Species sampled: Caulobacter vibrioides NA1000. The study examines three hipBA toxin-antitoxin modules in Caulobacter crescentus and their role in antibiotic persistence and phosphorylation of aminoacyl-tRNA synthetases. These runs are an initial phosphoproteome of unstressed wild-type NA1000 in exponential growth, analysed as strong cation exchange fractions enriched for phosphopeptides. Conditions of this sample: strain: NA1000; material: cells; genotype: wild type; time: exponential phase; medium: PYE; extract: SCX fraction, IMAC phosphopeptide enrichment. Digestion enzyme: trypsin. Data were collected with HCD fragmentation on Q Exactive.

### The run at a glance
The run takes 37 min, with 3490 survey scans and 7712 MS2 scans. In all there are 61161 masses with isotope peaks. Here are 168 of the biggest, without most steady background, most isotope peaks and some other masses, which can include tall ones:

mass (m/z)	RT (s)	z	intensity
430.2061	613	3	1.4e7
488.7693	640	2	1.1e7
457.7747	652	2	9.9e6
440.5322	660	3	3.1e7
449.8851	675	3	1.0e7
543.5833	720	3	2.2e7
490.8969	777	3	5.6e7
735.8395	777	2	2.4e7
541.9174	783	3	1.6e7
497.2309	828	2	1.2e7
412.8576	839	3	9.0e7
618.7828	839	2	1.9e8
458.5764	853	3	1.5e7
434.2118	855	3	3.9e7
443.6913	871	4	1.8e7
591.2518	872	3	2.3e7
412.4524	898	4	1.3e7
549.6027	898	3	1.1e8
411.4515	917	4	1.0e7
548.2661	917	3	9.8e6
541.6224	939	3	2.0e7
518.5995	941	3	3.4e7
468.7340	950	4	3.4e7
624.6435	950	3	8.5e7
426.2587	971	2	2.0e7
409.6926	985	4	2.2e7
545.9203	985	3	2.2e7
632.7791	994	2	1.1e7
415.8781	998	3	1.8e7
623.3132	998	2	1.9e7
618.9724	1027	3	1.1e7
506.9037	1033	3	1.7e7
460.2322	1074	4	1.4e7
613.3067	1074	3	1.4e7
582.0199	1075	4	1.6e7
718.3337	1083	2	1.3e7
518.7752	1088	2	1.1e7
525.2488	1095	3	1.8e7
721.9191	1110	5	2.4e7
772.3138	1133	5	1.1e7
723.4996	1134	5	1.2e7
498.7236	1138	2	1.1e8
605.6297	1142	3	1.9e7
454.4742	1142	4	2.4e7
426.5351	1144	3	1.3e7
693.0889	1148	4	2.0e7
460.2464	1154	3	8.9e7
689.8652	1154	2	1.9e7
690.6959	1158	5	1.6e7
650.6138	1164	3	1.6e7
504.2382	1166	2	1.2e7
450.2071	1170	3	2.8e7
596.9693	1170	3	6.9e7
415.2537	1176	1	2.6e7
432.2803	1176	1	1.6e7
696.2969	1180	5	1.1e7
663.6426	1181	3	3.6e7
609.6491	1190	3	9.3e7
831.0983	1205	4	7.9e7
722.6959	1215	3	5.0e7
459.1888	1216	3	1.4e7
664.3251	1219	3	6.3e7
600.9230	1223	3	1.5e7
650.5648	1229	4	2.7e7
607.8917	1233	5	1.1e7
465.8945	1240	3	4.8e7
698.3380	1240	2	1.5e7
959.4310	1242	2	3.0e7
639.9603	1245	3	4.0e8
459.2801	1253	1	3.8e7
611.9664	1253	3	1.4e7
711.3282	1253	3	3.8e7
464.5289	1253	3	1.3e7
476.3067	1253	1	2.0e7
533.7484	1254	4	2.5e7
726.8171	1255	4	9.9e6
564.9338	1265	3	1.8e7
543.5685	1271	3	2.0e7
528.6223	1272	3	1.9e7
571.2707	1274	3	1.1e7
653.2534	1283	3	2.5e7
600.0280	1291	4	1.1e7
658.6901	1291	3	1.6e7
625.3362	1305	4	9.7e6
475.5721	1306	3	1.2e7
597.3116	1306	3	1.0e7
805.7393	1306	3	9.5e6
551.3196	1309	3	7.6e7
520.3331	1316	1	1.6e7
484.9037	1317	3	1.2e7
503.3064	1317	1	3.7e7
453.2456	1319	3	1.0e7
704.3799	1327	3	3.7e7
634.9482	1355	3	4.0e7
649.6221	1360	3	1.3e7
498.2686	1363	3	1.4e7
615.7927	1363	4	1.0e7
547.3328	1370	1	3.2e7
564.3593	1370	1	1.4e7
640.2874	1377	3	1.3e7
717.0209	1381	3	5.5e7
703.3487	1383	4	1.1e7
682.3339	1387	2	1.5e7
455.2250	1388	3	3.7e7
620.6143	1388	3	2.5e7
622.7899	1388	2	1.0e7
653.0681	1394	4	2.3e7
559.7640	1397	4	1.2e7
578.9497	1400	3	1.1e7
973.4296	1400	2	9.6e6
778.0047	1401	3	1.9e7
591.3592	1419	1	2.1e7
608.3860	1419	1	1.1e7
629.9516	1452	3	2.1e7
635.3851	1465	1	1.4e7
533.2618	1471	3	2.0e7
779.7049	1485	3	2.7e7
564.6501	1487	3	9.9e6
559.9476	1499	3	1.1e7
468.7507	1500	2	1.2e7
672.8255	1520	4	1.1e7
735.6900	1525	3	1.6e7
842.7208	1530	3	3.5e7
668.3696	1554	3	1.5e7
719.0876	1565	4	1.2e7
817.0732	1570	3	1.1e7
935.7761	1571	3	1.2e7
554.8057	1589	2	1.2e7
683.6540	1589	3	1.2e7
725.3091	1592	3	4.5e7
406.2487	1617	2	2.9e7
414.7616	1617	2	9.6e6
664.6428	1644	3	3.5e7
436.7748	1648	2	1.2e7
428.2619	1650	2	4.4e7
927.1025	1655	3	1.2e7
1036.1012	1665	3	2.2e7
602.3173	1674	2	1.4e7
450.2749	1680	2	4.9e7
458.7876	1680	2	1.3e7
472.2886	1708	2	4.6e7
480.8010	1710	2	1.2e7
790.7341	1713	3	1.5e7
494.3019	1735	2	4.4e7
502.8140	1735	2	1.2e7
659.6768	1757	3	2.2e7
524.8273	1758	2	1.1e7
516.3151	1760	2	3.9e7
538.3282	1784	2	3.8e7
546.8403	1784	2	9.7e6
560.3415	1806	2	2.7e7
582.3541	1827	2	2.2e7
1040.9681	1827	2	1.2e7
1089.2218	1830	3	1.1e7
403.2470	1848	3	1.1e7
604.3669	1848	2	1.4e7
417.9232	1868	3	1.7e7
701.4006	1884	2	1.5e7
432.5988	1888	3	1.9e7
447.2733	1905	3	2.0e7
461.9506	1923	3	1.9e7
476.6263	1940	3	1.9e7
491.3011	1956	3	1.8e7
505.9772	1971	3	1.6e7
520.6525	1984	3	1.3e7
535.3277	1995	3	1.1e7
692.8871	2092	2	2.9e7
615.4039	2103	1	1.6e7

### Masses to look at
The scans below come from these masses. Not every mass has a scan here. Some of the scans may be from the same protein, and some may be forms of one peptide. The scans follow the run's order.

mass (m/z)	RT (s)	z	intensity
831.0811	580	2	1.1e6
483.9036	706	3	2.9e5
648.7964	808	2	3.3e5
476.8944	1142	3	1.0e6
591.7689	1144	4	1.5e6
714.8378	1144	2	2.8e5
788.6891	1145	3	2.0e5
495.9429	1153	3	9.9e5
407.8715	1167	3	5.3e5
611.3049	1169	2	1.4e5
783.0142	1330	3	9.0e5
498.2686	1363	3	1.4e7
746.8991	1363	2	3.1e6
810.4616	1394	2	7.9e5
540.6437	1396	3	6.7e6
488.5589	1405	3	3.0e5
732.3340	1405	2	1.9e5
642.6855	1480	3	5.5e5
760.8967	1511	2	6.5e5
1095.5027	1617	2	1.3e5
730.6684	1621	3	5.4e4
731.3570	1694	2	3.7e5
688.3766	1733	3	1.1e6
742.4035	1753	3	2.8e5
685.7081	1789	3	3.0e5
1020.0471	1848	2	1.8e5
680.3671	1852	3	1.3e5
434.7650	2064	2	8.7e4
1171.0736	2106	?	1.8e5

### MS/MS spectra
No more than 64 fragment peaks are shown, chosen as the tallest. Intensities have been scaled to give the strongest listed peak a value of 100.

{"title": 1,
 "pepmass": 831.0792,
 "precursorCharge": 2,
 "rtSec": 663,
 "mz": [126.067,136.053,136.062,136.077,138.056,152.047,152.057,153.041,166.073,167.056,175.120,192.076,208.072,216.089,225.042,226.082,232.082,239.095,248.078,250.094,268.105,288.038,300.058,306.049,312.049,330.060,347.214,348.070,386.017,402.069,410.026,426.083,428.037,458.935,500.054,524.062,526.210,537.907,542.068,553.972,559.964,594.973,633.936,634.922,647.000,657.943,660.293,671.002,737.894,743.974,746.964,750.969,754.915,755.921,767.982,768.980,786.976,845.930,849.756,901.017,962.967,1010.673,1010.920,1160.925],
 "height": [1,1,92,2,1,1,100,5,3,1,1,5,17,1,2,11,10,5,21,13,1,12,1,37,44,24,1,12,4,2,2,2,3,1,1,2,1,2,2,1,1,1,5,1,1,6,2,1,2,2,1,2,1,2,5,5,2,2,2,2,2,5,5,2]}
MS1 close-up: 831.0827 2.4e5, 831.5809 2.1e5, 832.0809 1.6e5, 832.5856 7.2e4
Peptide call: unidentified

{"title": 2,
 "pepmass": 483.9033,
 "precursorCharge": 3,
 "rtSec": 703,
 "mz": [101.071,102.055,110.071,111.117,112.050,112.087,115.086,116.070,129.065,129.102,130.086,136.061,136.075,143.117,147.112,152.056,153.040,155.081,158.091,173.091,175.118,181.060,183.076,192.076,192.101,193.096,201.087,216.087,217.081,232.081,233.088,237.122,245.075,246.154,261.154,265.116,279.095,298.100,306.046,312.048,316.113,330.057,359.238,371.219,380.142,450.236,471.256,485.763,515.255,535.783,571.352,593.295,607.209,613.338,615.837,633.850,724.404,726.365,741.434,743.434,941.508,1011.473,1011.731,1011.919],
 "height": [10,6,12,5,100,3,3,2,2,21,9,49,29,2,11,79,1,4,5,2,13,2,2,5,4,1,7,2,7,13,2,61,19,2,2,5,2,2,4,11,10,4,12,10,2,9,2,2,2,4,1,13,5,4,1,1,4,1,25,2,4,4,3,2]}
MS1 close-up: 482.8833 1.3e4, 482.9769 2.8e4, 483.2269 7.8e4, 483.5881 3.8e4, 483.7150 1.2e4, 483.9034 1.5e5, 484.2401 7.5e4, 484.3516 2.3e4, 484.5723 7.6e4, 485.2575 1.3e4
Peptide call: TYDEAEPQRVNK
Conf.: 0.99
Source protein: Dual-specificity RNA pseudouridine synthase RluF (CCNA_00898, A0A0H3C4W2)
What each peak is: 101.071: imm(Q), 102.055: imm(E), 112.087: imm(R-NH3), 129.102: y1-H2O, 130.086: y1-NH3, 136.075: imm(Y), 147.112: y1, 237.122: a2, 261.154: y2, 265.116: b2, 298.100: internal-DEA-H2O, 316.113: internal-DEA, 371.219: y6++, 380.142: b3, 471.256: y8++, 535.783: y9++, 593.295: y10++, 724.404: y6-NH3, 741.434: y6, 941.508: y8

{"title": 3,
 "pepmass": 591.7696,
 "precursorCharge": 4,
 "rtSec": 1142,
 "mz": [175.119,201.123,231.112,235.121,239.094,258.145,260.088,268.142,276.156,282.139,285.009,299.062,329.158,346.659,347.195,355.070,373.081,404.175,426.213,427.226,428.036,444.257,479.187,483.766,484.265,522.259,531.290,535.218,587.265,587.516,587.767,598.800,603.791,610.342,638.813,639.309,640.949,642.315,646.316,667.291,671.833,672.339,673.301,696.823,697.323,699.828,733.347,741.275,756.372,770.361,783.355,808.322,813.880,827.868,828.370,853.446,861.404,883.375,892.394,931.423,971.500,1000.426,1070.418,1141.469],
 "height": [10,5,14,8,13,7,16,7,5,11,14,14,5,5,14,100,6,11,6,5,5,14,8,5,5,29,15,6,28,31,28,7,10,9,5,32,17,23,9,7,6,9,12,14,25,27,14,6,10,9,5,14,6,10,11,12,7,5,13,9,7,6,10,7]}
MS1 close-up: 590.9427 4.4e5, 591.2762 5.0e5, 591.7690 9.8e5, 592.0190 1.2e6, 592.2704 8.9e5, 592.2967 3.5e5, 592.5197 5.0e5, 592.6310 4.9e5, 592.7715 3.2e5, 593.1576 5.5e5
Peptide call: QFAPHEDFDAYPRGEAADAEK
Conf.: 0.99
Source protein: Pantothenate synthetase (panC, Q9A6C8)
What each peak is: 235.121: internal-PH, 258.145: y2-H2O, 276.156: y2, 282.139: b5-H2O++, 329.158: b3-H2O, 346.659: b6-H2O++, 347.195: y3, 404.175: b7-H2O++, 426.213: b4-H2O, 479.187: internal-PHED, 522.259: y10++, 535.218: b9-H2O++, 587.265: p-H2O++++, 587.516: p-NH3++++, 587.767: p-NH3++++ M+1, 603.791: y11++, 639.309: y12++, 640.949: y17+++, 673.301: b18+++, 696.823: y13++, 733.347: y7, 770.361: y14++, 808.322: b7-NH3, 827.868: y15++, 828.370: y15++ M+1, 883.375: y16-H2O++, 892.394: y16++, 1000.426: b18-H2O++, 1070.418: b9-NH3, 1141.469: b10-NH3

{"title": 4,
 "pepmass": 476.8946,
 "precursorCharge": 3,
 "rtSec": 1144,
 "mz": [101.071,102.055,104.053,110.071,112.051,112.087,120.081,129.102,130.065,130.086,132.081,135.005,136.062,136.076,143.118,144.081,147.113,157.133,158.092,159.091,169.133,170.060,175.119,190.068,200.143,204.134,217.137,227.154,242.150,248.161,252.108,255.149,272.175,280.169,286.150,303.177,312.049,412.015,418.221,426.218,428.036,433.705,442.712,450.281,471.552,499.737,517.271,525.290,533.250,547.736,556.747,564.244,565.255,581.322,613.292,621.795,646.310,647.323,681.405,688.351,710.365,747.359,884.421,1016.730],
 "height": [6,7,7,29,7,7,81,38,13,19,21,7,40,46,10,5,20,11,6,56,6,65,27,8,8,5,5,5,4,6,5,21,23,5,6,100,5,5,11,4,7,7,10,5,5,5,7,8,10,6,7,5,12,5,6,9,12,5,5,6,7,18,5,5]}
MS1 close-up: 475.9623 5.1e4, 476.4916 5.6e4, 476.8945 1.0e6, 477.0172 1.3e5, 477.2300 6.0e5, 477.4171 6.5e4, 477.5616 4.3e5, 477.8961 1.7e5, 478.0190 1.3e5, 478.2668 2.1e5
Peptide call: WLMNHTEVDQR
Conf.: 0.99
Source protein: N-formimino-L-glutamate deiminase (CCNA_01012, A0A0H3C6Y1)
What each peak is: 101.071: imm(Q), 102.055: imm(E), 104.053: imm(M), 110.071: imm(H), 112.087: imm(R-NH3), 158.092: y1-NH3, 159.091: imm(W), 175.119: y1, 272.175: a2, 286.150: y2-NH3, 303.177: y2, 433.705: y7-H2O++, 442.712: y7++, 499.737: y8++, 517.271: y4, 556.747: y9-NH3++, 565.255: y9++, 613.292: y10-NH3++, 621.795: y10++, 646.310: y5, 747.359: y6, 884.421: y7

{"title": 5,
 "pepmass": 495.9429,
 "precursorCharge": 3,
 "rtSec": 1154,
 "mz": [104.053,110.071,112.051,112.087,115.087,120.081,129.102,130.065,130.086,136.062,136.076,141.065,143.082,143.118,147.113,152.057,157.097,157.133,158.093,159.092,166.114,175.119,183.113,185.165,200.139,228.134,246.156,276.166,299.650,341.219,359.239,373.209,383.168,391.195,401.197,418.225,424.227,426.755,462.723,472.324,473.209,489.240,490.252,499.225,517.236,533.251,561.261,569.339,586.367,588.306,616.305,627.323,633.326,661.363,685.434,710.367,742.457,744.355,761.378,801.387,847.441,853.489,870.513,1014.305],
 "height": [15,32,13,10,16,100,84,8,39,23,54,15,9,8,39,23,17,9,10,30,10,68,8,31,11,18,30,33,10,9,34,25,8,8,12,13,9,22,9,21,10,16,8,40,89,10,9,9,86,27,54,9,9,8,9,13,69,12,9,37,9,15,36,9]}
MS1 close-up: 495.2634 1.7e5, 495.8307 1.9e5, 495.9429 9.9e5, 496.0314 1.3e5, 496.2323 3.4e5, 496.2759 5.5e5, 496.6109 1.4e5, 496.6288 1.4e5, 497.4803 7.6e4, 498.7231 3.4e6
Peptide call: RDGSTVQGVNLIAR
Conf.: 0.99
Source protein: Aminopeptidase (CCNA_02588, A0A0H3CB14)
What each peak is: 112.087: imm(R-NH3), 129.102: internal-GV-CO, 157.097: internal-GV, 158.093: y1-NH3, 175.119: y1, 200.139: internal-VQ-CO, 228.134: internal-VQ, 246.156: y2, 299.650: b6-H2O++, 341.219: internal-NLI, 359.239: y3, 401.197: b8++, 472.324: y4, 489.240: a5, 499.225: b5-H2O, 517.236: b5, 569.339: y5-NH3, 586.367: y5, 588.306: a6, 616.305: b6, 685.434: y6, 742.457: y7, 801.387: b8, 853.489: y8-NH3, 870.513: y8

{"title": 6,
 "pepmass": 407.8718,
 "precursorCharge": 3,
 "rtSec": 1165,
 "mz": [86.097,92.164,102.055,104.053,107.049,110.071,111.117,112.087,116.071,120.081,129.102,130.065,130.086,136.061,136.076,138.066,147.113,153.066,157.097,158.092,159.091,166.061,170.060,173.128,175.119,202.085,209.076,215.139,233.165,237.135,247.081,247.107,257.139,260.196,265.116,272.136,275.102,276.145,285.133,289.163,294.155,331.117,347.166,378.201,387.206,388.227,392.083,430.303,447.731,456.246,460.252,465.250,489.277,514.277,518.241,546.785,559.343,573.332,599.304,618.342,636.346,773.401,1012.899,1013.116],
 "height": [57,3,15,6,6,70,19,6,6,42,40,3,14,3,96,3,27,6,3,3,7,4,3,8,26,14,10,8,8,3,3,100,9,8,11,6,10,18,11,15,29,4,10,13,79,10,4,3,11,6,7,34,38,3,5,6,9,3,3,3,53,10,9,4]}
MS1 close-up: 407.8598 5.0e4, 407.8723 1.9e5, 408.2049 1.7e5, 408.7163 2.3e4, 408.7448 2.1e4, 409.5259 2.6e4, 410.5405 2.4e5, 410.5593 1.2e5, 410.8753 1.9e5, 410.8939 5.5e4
Peptide call: EYGVHFTVNR
Conf.: 0.99
Source protein: Tyrosine--tRNA ligase (tyrS, B8GWL9)
What each peak is: 102.055: a1, 110.071: imm(H), 112.087: imm(R-NH3), 120.081: imm(F), 129.102: internal-GV-CO, 136.076: imm(Y), 157.097: internal-GV, 158.092: y1-NH3, 175.119: y1, 237.135: internal-VH, 257.139: internal-HF-CO, 265.116: a2, 272.136: y2-NH3, 275.102: b2-H2O, 285.133: internal-HF, 289.163: y2, 294.155: internal-GVH, 378.201: y6-H2O++, 387.206: y6++, 388.227: y3, 456.246: y8-H2O++, 465.250: y8++, 489.277: y4, 546.785: y9++, 618.342: y5-H2O, 636.346: y5, 773.401: y6

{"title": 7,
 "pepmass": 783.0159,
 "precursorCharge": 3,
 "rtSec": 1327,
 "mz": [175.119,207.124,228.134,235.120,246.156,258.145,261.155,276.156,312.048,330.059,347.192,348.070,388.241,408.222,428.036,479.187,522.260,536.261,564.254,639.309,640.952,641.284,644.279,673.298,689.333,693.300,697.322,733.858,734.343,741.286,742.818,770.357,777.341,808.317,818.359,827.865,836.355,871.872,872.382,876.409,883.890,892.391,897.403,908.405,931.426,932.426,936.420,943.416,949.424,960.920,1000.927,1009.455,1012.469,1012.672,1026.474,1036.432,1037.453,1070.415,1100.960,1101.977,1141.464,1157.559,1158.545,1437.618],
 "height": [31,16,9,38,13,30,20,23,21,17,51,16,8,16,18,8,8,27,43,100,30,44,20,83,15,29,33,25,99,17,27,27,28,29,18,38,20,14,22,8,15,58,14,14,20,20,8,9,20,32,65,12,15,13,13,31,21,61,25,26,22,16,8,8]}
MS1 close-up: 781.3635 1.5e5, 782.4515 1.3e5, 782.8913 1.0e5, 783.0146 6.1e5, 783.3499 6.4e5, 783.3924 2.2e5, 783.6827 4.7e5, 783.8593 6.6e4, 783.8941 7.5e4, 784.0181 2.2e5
Relative to scan 3, the neutral mass is about 17.02 Da lighter. Recurring here: scan 3's y2, y3, y10++, y12++, y14++, y15++ and y16++.
Peptide call: [Gln->pyro-Glu]-QFAPHEDFDAYPRGEAADAEK
Conf.: 0.99
Source protein: Pantothenate synthetase (panC, Q9A6C8)
What each peak is: 207.124: internal-PH-CO, 235.120: internal-PH, 258.145: y2-H2O, 276.156: y2, 347.192: y3, 479.187: internal-PHED, 522.260: y10++, 536.261: a5, 564.254: b5, 639.309: y12++, 673.298: y18+++, 693.300: b6, 741.286: internal-PHEDFD, 770.357: y14++, 777.341: p-NH3+++, 808.317: b7, 827.865: y15++, 872.382: b15++, 883.890: y16-NH3++, 892.391: y16++, 943.416: b17++, 960.920: y17++, 1000.927: b18++, 1009.455: y18++, 1026.474: y10-NH3, 1036.432: b19++, 1070.415: b9, 1100.960: b20++, 1141.464: b10

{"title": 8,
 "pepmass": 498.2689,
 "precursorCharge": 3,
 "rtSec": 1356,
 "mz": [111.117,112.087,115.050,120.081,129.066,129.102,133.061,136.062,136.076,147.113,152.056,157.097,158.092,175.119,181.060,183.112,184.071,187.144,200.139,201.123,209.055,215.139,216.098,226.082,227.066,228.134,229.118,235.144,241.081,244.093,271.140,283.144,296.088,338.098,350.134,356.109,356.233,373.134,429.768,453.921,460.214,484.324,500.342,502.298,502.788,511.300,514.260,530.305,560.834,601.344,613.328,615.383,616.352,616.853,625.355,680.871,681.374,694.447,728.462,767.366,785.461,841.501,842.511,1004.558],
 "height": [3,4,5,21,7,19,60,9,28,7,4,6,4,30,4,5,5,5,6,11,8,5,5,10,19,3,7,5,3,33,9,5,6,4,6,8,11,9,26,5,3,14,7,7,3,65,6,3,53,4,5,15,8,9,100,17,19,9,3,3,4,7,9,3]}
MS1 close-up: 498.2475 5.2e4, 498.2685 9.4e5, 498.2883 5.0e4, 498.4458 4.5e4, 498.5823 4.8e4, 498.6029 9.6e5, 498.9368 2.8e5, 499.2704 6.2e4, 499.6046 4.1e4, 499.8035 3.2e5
Peptide call: DQEVYFARPVLR
Conf.: 0.99
Source protein: Small ribosomal subunit protein uS9 (rpsI, B8H554)
What each peak is: 112.087: imm(R-NH3), 120.081: imm(F), 136.076: imm(Y), 158.092: y1-NH3, 175.119: y1, 201.123: internal-EV-CO, 216.098: a2, 226.082: b2-H2O, 227.066: b2-NH3, 229.118: internal-EV, 244.093: b2, 356.109: b3-NH3, 356.233: y6++, 373.134: b3, 429.768: y7++, 484.324: y4, 502.788: y8-NH3++, 511.300: y8++, 560.834: y9++, 616.352: y10-H2O++, 616.853: y10-H2O++ M+1, 625.355: y10++, 680.871: y11-NH3++, 681.374: y11-NH3++ M+1, 841.501: y7-NH3, 1004.558: y8-NH3

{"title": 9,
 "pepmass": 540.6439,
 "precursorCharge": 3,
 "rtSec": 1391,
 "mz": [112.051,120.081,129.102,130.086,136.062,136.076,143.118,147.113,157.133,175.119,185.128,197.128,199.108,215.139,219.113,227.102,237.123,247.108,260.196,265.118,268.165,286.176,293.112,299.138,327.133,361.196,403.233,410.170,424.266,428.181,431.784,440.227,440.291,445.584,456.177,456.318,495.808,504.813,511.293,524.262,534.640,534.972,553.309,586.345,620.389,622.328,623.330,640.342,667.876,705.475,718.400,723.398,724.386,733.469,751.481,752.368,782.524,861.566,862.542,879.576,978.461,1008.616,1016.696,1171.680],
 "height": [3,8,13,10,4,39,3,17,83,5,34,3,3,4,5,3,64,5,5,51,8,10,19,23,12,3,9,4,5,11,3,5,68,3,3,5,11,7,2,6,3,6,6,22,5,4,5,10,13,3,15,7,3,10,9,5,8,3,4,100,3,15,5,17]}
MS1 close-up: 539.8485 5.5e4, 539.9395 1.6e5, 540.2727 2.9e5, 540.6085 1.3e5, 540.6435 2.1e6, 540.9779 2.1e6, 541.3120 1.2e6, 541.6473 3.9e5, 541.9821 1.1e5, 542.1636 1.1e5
Peptide call: ALTYYEPGLRPVLK
Conf.: 0.99
Source protein: Small ribosomal subunit protein uS9 (rpsI, B8H554)
What each peak is: 129.102: y1-H2O, 130.086: y1-NH3, 136.076: imm(Y), 147.113: y1, 157.133: a2, 185.128: b2, 197.128: internal-PV, 199.108: internal-EP-CO, 215.139: internal-LT, 227.102: internal-EP, 237.123: internal-TY-CO, 247.108: internal-TY-H2O, 260.196: y2, 265.118: internal-TY, 268.165: b3-H2O, 286.176: b3, 293.112: internal-YE, 299.138: internal-YY-CO, 327.133: internal-YY, 410.170: internal-TYY-H2O, 424.266: internal-PGLR, 428.181: internal-TYY, 440.291: y8++, 445.584: y11+++, 456.177: internal-YYE, 456.318: y4, 495.808: y9-H2O++, 504.813: y9++, 534.640: p-H2O+++, 534.972: p-NH3+++, 586.345: y10++, 620.389: internal-PGLRPV, 622.328: b11-H2O++, 667.876: y11++, 718.400: y12++, 782.524: y7, 862.542: y8-NH3, 879.576: y8, 1008.616: y9, 1171.680: y10

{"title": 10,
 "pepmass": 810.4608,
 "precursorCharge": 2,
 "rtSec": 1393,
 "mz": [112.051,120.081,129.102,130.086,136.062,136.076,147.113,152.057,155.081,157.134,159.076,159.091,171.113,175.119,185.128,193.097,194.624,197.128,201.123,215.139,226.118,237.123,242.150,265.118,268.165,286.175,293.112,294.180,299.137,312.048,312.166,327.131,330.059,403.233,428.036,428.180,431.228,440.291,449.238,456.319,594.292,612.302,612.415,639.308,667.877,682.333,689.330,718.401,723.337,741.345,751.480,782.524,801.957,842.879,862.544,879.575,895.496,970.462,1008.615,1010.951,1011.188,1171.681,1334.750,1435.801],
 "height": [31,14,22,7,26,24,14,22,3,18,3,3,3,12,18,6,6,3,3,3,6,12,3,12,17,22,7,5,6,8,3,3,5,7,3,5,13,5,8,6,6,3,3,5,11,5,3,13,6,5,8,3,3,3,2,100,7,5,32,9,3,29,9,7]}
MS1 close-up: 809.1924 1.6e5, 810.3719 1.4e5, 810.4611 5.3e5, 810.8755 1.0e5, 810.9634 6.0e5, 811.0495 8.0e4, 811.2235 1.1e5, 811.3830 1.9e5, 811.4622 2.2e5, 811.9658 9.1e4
Same neutral mass as scan 9, at another charge and at about the same time. Recurring here: scan 9's y4, y7, y8, y8++, y9, y10, y11++ and y12++.
Peptide call: ALTYYEPGLRPVLK
Conf.: 0.99
Source protein: Small ribosomal subunit protein uS9 (rpsI, B8H554)
What each peak is: 129.102: y1-H2O, 130.086: y1-NH3, 136.076: imm(Y), 147.113: y1, 155.081: internal-PG, 157.134: a2, 171.113: internal-GL, 185.128: b2, 197.128: internal-PV, 215.139: internal-LT, 237.123: internal-TY-CO, 265.118: internal-TY, 268.165: b3-H2O, 286.175: b3, 293.112: internal-YE, 299.137: internal-YY-CO, 327.131: internal-YY, 428.180: internal-TYY, 431.228: b4-H2O, 440.291: y8++, 449.238: b4, 456.319: y4, 594.292: b5-H2O, 612.302: b5, 612.415: y5, 667.877: y11++, 718.401: y12++, 723.337: b6-H2O, 741.345: b6, 782.524: y7, 862.544: y8-NH3, 879.575: y8, 1008.615: y9, 1171.681: y10, 1334.750: y11, 1435.801: y12

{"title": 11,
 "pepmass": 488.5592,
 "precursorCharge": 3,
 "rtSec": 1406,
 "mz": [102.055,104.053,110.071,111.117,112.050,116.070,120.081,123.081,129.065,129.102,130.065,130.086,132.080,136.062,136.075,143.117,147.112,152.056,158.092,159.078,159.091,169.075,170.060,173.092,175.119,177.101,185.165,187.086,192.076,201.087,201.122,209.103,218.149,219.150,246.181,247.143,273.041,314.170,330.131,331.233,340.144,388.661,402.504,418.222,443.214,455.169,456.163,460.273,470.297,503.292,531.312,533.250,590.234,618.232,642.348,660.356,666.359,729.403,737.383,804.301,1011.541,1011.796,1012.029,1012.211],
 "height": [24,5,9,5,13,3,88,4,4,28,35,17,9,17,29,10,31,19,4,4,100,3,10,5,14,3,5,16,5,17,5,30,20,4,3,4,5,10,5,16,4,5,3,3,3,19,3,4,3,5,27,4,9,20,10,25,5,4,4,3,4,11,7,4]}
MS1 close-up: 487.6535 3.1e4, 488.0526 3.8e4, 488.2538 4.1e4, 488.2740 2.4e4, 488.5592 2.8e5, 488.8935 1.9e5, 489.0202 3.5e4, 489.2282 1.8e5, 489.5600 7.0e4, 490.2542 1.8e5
Peptide call: AHMDYWEAELAK
Conf.: 0.99
Source protein: glutathione transferase (CCNA_02936, A0A0H3CAC6)
What each peak is: 102.055: imm(E), 104.053: imm(M), 110.071: imm(H), 129.102: y1-H2O, 130.086: y1-NH3, 136.075: imm(Y), 147.112: y1, 159.091: imm(W), 173.092: internal-EA-CO, 201.087: internal-EA, 201.122: y2-NH3, 209.103: b2, 218.149: y2, 314.170: internal-AEL, 330.131: internal-EAE, 331.233: y3, 340.144: b3, 443.214: internal-EAEL, 455.169: b4, 460.273: y4, 531.312: y5, 590.234: a5, 618.232: b5, 642.348: y6-H2O, 660.356: y6, 804.301: b6

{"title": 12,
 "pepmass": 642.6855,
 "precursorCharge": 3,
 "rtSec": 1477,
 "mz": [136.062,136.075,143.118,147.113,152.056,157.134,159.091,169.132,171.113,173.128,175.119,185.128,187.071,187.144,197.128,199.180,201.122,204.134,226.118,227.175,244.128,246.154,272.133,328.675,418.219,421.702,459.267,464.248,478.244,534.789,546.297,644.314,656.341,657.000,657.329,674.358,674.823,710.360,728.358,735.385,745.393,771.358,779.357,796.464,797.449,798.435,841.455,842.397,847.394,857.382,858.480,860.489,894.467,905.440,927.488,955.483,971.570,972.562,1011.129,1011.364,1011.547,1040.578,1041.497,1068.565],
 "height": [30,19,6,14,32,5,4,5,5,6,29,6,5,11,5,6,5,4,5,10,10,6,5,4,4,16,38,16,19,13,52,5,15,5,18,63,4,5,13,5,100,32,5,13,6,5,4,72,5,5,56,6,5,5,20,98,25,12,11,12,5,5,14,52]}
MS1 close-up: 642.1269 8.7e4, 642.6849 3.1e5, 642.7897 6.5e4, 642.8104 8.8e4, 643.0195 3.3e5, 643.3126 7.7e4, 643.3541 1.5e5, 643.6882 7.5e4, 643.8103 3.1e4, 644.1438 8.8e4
Peptide call: LERGEADAILLAQSGLNR
Conf.: 0.99
Source protein: Porphobilinogen deaminase (hemC, B8GXG1)
What each peak is: 143.118: internal-GL-CO, 157.134: internal-AI-CO, 171.113: internal-GL, 175.119: y1, 185.128: internal-AI, 187.071: internal-GE, 199.180: internal-IL-CO, 227.175: internal-IL, 272.133: y2-NH3, 328.675: b6++, 421.702: b8++, 459.267: y4, 478.244: b9++, 534.789: b10++, 546.297: y5, 656.341: b6, 657.329: y6-NH3, 674.358: y6, 728.358: y7-NH3, 745.393: y7, 771.358: b7, 841.455: y8-NH3, 842.397: b8, 858.480: y8, 927.488: a9, 955.483: b9, 971.570: y9, 1040.578: a10, 1068.565: b10

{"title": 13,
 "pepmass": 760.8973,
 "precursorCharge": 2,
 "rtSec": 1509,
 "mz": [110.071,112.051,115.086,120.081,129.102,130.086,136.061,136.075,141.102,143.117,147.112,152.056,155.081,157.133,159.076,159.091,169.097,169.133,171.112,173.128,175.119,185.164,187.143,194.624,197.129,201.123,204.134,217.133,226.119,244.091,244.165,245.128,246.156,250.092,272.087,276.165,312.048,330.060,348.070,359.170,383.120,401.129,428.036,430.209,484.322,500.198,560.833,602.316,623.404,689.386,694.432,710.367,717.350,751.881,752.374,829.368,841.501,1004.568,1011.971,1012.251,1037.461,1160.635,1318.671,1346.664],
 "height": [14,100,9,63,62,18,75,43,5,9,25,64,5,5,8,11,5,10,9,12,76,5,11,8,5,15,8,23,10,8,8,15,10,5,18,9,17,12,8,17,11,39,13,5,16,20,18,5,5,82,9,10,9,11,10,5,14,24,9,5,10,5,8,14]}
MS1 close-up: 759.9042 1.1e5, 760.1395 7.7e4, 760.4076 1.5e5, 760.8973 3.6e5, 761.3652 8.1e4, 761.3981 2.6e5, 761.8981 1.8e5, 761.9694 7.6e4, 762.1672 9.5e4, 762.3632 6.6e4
Against scan 8, the neutral mass is about 28.00 Da heavier. Shared peaks include scan 8's y1, y4 and y9++. Moved by the same mass: that scan's b2 to 272.087, b3 to 401.129.
Peptide call: [Formyl]-DQEVYFARPVLR
Conf.: 0.85
Source protein: Small ribosomal subunit protein uS9 (rpsI, B8H554)
What each peak is: 120.081: imm(F), 136.075: imm(Y), 169.133: internal-PV-CO, 175.119: y1, 197.129: internal-PV, 244.091: a2, 272.087: b2, 383.120: b3-H2O, 401.129: b3, 484.322: y4, 500.198: b4, 560.833: y9++, 623.404: y5-NH3, 689.386: y11++, 694.432: y6-NH3, 751.881: p-H2O++, 752.374: p-NH3++, 841.501: y7-NH3, 1004.568: y8-NH3, 1037.461: b8, 1318.671: a11, 1346.664: b11

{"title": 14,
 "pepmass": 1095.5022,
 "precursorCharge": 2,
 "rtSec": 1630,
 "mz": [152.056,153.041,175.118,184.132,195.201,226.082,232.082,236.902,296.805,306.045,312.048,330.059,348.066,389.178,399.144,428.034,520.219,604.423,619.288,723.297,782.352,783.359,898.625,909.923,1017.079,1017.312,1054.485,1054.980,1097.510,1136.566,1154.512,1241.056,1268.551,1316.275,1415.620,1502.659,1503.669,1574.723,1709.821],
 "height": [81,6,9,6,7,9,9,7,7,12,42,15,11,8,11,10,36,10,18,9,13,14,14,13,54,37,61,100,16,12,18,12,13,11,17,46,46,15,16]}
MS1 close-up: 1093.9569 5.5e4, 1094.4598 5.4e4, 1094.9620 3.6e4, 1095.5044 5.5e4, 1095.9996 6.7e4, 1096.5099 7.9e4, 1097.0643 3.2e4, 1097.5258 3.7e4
Peptide call: VTDGPFASFNGSVEYVDEEK
Conf.: 0.90
Source protein: Transcription termination/antitermination protein NusG (nusG, A0A0H3CCY8)
What each peak is: 520.219: y4, 619.288: y5, 782.352: y6, 1154.512: y10, 1268.551: y11, 1415.620: y12, 1502.659: y13, 1503.669: y13 M+1

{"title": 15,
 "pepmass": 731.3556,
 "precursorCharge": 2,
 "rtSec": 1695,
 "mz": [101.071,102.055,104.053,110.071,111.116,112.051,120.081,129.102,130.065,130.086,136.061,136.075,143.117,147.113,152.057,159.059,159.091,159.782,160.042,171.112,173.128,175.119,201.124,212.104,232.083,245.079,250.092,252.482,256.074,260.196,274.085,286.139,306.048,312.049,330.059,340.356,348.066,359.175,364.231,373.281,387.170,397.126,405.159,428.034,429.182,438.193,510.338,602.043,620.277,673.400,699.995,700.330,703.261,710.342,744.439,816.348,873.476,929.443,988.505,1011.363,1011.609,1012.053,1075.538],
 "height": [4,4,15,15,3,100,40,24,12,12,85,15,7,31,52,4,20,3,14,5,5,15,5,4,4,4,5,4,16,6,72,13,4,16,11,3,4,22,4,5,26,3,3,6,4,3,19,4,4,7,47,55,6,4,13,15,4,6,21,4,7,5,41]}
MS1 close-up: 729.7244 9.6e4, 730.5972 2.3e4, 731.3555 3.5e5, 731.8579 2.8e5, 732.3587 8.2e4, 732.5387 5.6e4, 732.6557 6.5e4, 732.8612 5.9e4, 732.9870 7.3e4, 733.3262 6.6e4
Peptide call: [Formyl]-MNLSDEAYHLIK
Conf.: 0.85
Source protein: Transcription termination/antitermination protein NusG (nusG, A0A0H3CCY8)
What each peak is: 102.055: imm(E), 104.053: imm(M), 110.071: imm(H), 129.102: y1-H2O, 130.086: y1-NH3, 136.075: imm(Y), 147.113: y1, 160.042: b1, 256.074: b2-H2O, 260.196: y2, 274.085: b2, 359.175: a3, 364.231: internal-HLI, 373.281: y3, 387.170: b3, 510.338: y4, 673.400: y5, 744.439: y6, 873.476: y7, 988.505: y8, 1075.538: y9

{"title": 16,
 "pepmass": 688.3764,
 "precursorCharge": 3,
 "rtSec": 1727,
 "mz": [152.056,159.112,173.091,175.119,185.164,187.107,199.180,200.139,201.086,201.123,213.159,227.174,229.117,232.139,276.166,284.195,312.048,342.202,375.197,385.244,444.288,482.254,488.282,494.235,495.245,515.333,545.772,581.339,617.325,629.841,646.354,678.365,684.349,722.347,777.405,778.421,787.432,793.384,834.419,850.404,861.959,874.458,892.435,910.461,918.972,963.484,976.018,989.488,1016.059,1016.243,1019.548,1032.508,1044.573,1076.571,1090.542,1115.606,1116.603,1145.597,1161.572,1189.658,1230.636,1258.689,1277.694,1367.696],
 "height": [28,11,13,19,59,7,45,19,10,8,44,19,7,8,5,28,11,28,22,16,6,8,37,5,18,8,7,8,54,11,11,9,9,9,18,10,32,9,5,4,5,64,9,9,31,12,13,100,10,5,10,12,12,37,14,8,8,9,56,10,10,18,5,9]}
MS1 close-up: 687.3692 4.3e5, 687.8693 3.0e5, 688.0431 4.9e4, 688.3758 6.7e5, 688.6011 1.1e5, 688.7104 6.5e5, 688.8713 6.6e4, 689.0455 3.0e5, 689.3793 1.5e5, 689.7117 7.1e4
Peptide call: ILDLIQHDAGLSVAEIAER
Conf.: 0.99
Source protein: Lrp-family transcriptional regulator (CCNA_03281, A0A0H3CCW8)
What each peak is: 159.112: internal-SV-CO, 173.091: internal-AE-CO, 175.119: y1, 187.107: internal-SV, 199.180: a2, 201.086: internal-AE, 201.123: internal-LS, 227.174: b2, 229.117: internal-LD, 342.202: b3, 375.197: y3, 488.282: y4, 494.235: internal-IQHD, 617.325: y5, 629.841: b12-H2O++, 684.349: y13++, 787.432: y7, 874.458: y8, 910.461: y17-NH3++, 918.972: y17++, 1019.548: b9, 1044.573: y10, 1076.571: b10, 1115.606: y11, 1116.603: y11 M+1, 1189.658: b11, 1230.636: y12, 1258.689: b12-H2O, 1367.696: y13

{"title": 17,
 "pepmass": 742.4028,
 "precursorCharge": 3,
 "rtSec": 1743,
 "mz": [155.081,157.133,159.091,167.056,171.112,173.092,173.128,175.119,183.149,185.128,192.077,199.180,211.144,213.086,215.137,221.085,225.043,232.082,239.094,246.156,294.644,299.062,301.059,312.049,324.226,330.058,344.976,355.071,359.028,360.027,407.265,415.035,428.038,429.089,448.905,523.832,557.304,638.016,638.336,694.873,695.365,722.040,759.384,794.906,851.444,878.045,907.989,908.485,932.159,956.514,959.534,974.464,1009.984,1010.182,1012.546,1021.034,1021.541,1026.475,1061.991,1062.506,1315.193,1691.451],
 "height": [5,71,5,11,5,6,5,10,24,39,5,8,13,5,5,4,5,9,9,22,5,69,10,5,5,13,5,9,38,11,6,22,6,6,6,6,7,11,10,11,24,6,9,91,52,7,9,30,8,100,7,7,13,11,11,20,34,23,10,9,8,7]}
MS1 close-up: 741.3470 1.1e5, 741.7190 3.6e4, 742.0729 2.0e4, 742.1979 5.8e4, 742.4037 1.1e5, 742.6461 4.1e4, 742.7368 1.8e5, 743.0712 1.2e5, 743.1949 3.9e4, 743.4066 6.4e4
Peptide call: AIEPLIAEIRGPVSQEFEAR
Conf.: 0.99
Source protein: Intermediate filament-like cell shape determinant creS (creS, A0A0H3CD98)
What each peak is: 155.081: internal-GP, 157.133: a2, 175.119: y1, 183.149: internal-PL-CO, 185.128: b2, 211.144: internal-PL, 246.156: y2, 324.226: internal-PLI, 638.016: y17+++, 638.336: y11++, 694.873: y12++, 759.384: y13++, 794.906: y14++, 851.444: y15++, 907.989: y16++, 956.514: y17++, 1021.034: y18++, 1021.541: y18++ M+1, 1062.506: y9

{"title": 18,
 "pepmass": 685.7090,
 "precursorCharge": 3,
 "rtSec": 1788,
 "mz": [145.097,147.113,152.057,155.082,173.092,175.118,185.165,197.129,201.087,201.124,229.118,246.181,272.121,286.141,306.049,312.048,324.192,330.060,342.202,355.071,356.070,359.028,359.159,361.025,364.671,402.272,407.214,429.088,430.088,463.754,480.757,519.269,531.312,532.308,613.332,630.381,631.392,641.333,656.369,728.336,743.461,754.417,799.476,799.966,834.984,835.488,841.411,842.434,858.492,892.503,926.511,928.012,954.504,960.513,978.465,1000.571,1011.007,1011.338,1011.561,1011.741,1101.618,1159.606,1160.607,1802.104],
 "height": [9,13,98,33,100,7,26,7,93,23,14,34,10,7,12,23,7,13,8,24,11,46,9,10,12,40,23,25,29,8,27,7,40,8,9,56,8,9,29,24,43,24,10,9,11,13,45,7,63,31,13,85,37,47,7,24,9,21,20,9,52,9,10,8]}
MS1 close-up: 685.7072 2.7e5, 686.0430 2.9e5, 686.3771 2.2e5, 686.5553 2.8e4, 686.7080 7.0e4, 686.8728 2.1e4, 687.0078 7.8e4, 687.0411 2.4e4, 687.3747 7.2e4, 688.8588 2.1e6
Peptide call: AEADANRLITAADLVEGVVK
Conf.: 0.99
Source protein: Tyrosine--tRNA ligase (tyrS, B8GWL9)
What each peak is: 147.113: y1, 173.092: a2, 201.087: b2, 201.124: internal-DL-CO, 229.118: internal-DL, 246.181: y2, 272.121: b3, 286.141: internal-VEG, 324.192: internal-LVE-H2O, 342.202: internal-LVE, 359.159: internal-TAAD, 364.671: b7++, 402.272: y4, 519.269: b10-H2O++, 531.312: y5, 630.381: y6, 728.336: b7, 743.461: y7, 799.476: y15++, 834.984: y16++, 835.488: y16++ M+1, 841.411: b8, 858.492: y8, 892.503: y17++, 926.511: a9, 928.012: y18++, 954.504: b9, 1000.571: y10, 1101.618: y11

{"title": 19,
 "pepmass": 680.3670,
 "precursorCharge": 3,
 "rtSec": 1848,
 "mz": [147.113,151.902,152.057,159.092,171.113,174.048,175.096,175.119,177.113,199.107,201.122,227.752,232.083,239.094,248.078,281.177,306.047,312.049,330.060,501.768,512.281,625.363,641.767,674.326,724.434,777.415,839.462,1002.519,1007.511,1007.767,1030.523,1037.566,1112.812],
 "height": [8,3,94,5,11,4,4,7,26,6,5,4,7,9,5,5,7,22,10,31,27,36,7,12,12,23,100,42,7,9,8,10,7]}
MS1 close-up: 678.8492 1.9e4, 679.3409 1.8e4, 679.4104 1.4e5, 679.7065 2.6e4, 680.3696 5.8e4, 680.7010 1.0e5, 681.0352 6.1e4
Peptide call: [Formyl]-RVLDIVDPTPQTVDALMK
Conf.: 0.35
Source protein: Small ribosomal subunit protein uS10 (rpsJ, B8H4D3), if the peptide is right
What each peak is: 147.113: y1, 171.113: internal-PT-CO, 199.107: internal-PT, 201.122: internal-TV, 501.768: y9++, 512.281: b4, 625.363: b5, 724.434: b6, 777.415: y7, 839.462: b7, 1002.519: y9, 1037.566: b9

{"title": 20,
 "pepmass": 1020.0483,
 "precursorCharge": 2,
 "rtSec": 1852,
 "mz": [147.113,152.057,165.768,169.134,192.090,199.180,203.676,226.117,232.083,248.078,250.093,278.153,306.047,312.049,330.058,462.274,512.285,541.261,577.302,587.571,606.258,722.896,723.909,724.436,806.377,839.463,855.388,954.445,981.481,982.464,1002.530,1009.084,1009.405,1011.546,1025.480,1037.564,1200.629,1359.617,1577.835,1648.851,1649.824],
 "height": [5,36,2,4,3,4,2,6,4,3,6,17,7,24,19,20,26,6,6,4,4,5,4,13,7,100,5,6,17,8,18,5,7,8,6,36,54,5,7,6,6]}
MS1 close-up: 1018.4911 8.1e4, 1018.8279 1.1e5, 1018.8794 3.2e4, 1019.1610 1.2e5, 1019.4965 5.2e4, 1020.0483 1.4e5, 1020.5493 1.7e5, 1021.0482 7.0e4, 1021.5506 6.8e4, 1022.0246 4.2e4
Peptide call: [Formyl]-RVLDIVDPTPQTVDALMK
Conf.: 0.80
Source protein: Small ribosomal subunit protein uS10 (rpsJ, B8H4D3), if the peptide is right
What each peak is: 147.113: y1, 226.117: internal-PQ, 278.153: y2, 462.274: y4, 512.285: b4, 541.261: internal-PQTVD, 577.302: y5, 722.896: b13-H2O++, 724.436: b6, 839.463: b7, 1002.530: y9, 1037.564: b9, 1200.629: y11, 1648.851: b15

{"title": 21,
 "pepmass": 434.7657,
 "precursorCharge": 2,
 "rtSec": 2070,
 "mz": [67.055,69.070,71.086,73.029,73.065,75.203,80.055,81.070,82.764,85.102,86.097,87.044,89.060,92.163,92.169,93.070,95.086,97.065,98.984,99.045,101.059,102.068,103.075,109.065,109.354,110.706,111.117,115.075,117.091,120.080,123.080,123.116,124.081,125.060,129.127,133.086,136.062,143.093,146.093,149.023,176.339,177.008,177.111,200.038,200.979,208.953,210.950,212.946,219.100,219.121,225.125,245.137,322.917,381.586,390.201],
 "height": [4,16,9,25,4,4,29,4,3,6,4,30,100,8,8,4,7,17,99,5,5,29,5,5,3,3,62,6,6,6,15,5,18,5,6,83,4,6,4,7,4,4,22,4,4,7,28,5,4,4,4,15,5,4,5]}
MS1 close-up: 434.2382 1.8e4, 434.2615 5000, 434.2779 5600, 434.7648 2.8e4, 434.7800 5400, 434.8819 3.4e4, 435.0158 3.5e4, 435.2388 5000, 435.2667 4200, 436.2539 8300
Peptide call: unidentified

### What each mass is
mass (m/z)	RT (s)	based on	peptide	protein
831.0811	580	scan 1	no label	-
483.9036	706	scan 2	TYDEAEPQRVNK	Dual-specificity RNA pseudouridine synthase RluF (A0A0H3C4W2)
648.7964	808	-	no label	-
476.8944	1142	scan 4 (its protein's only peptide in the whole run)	WLMNHTEVDQR	N-formimino-L-glutamate deiminase (A0A0H3C6Y1) (rests on one peptide)
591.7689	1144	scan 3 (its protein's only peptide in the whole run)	QFAPHEDFDAYPRGEAADAEK	panC (rests on one peptide)
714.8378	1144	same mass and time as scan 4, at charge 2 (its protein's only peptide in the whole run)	WLMNHTEVDQR	N-formimino-L-glutamate deiminase (A0A0H3C6Y1) (rests on one peptide)
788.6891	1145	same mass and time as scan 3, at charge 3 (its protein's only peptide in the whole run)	QFAPHEDFDAYPRGEAADAEK	panC (rests on one peptide)
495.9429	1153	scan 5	RDGSTVQGVNLIAR	Aminopeptidase (A0A0H3CB14)
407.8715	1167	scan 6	EYGVHFTVNR	tyrS
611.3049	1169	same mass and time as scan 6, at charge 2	EYGVHFTVNR	tyrS
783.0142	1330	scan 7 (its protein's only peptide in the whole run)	[Gln->pyro-Glu]-QFAPHEDFDAYPRGEAADAEK	panC (rests on one peptide)
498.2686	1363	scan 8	DQEVYFARPVLR	rpsI
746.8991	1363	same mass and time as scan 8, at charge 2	DQEVYFARPVLR	rpsI
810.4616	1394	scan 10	ALTYYEPGLRPVLK	rpsI
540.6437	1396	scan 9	ALTYYEPGLRPVLK	rpsI
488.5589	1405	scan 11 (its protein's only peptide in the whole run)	AHMDYWEAELAK	glutathione transferase (A0A0H3CAC6) (rests on one peptide)
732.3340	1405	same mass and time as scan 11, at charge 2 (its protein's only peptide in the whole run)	AHMDYWEAELAK	glutathione transferase (A0A0H3CAC6) (rests on one peptide)
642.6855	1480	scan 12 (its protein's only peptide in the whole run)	LERGEADAILLAQSGLNR	hemC (rests on one peptide)
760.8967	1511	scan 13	[Formyl]-DQEVYFARPVLR	rpsI
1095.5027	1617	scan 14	VTDGPFASFNGSVEYVDEEK	nusG
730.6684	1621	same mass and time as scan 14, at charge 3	VTDGPFASFNGSVEYVDEEK	nusG
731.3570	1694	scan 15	[Formyl]-MNLSDEAYHLIK	nusG
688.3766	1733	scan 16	ILDLIQHDAGLSVAEIAER	Lrp-family transcriptional regulator (A0A0H3CCW8)
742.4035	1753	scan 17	AIEPLIAEIRGPVSQEFEAR	creS
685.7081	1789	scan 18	AEADANRLITAADLVEGVVK	tyrS
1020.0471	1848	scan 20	[Formyl]-RVLDIVDPTPQTVDALMK (uncertain)	rpsJ, if the peptide is right
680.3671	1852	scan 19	[Formyl]-RVLDIVDPTPQTVDALMK (only a guess)	rpsJ, if the peptide is right
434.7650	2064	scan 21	no label	-
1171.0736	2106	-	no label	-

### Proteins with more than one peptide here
- Scans 6 and 18: 2 peptides of Tyrosine--tRNA ligase (tyrS, B8GWL9). These scans cover residues 146-155 and 386-405 of its 419 residues.
- Scans 8, 9, 10 and 13: 2 peptides of Small ribosomal subunit protein uS9 (rpsI, B8H554). These scans cover residues 61-72 and 113-126 of its 157 residues.
- Scans 14 and 15: 2 peptides of Transcription termination/antitermination protein NusG (nusG, A0A0H3CCY8). These scans cover residues 77-88 and 139-158 of its 185 residues.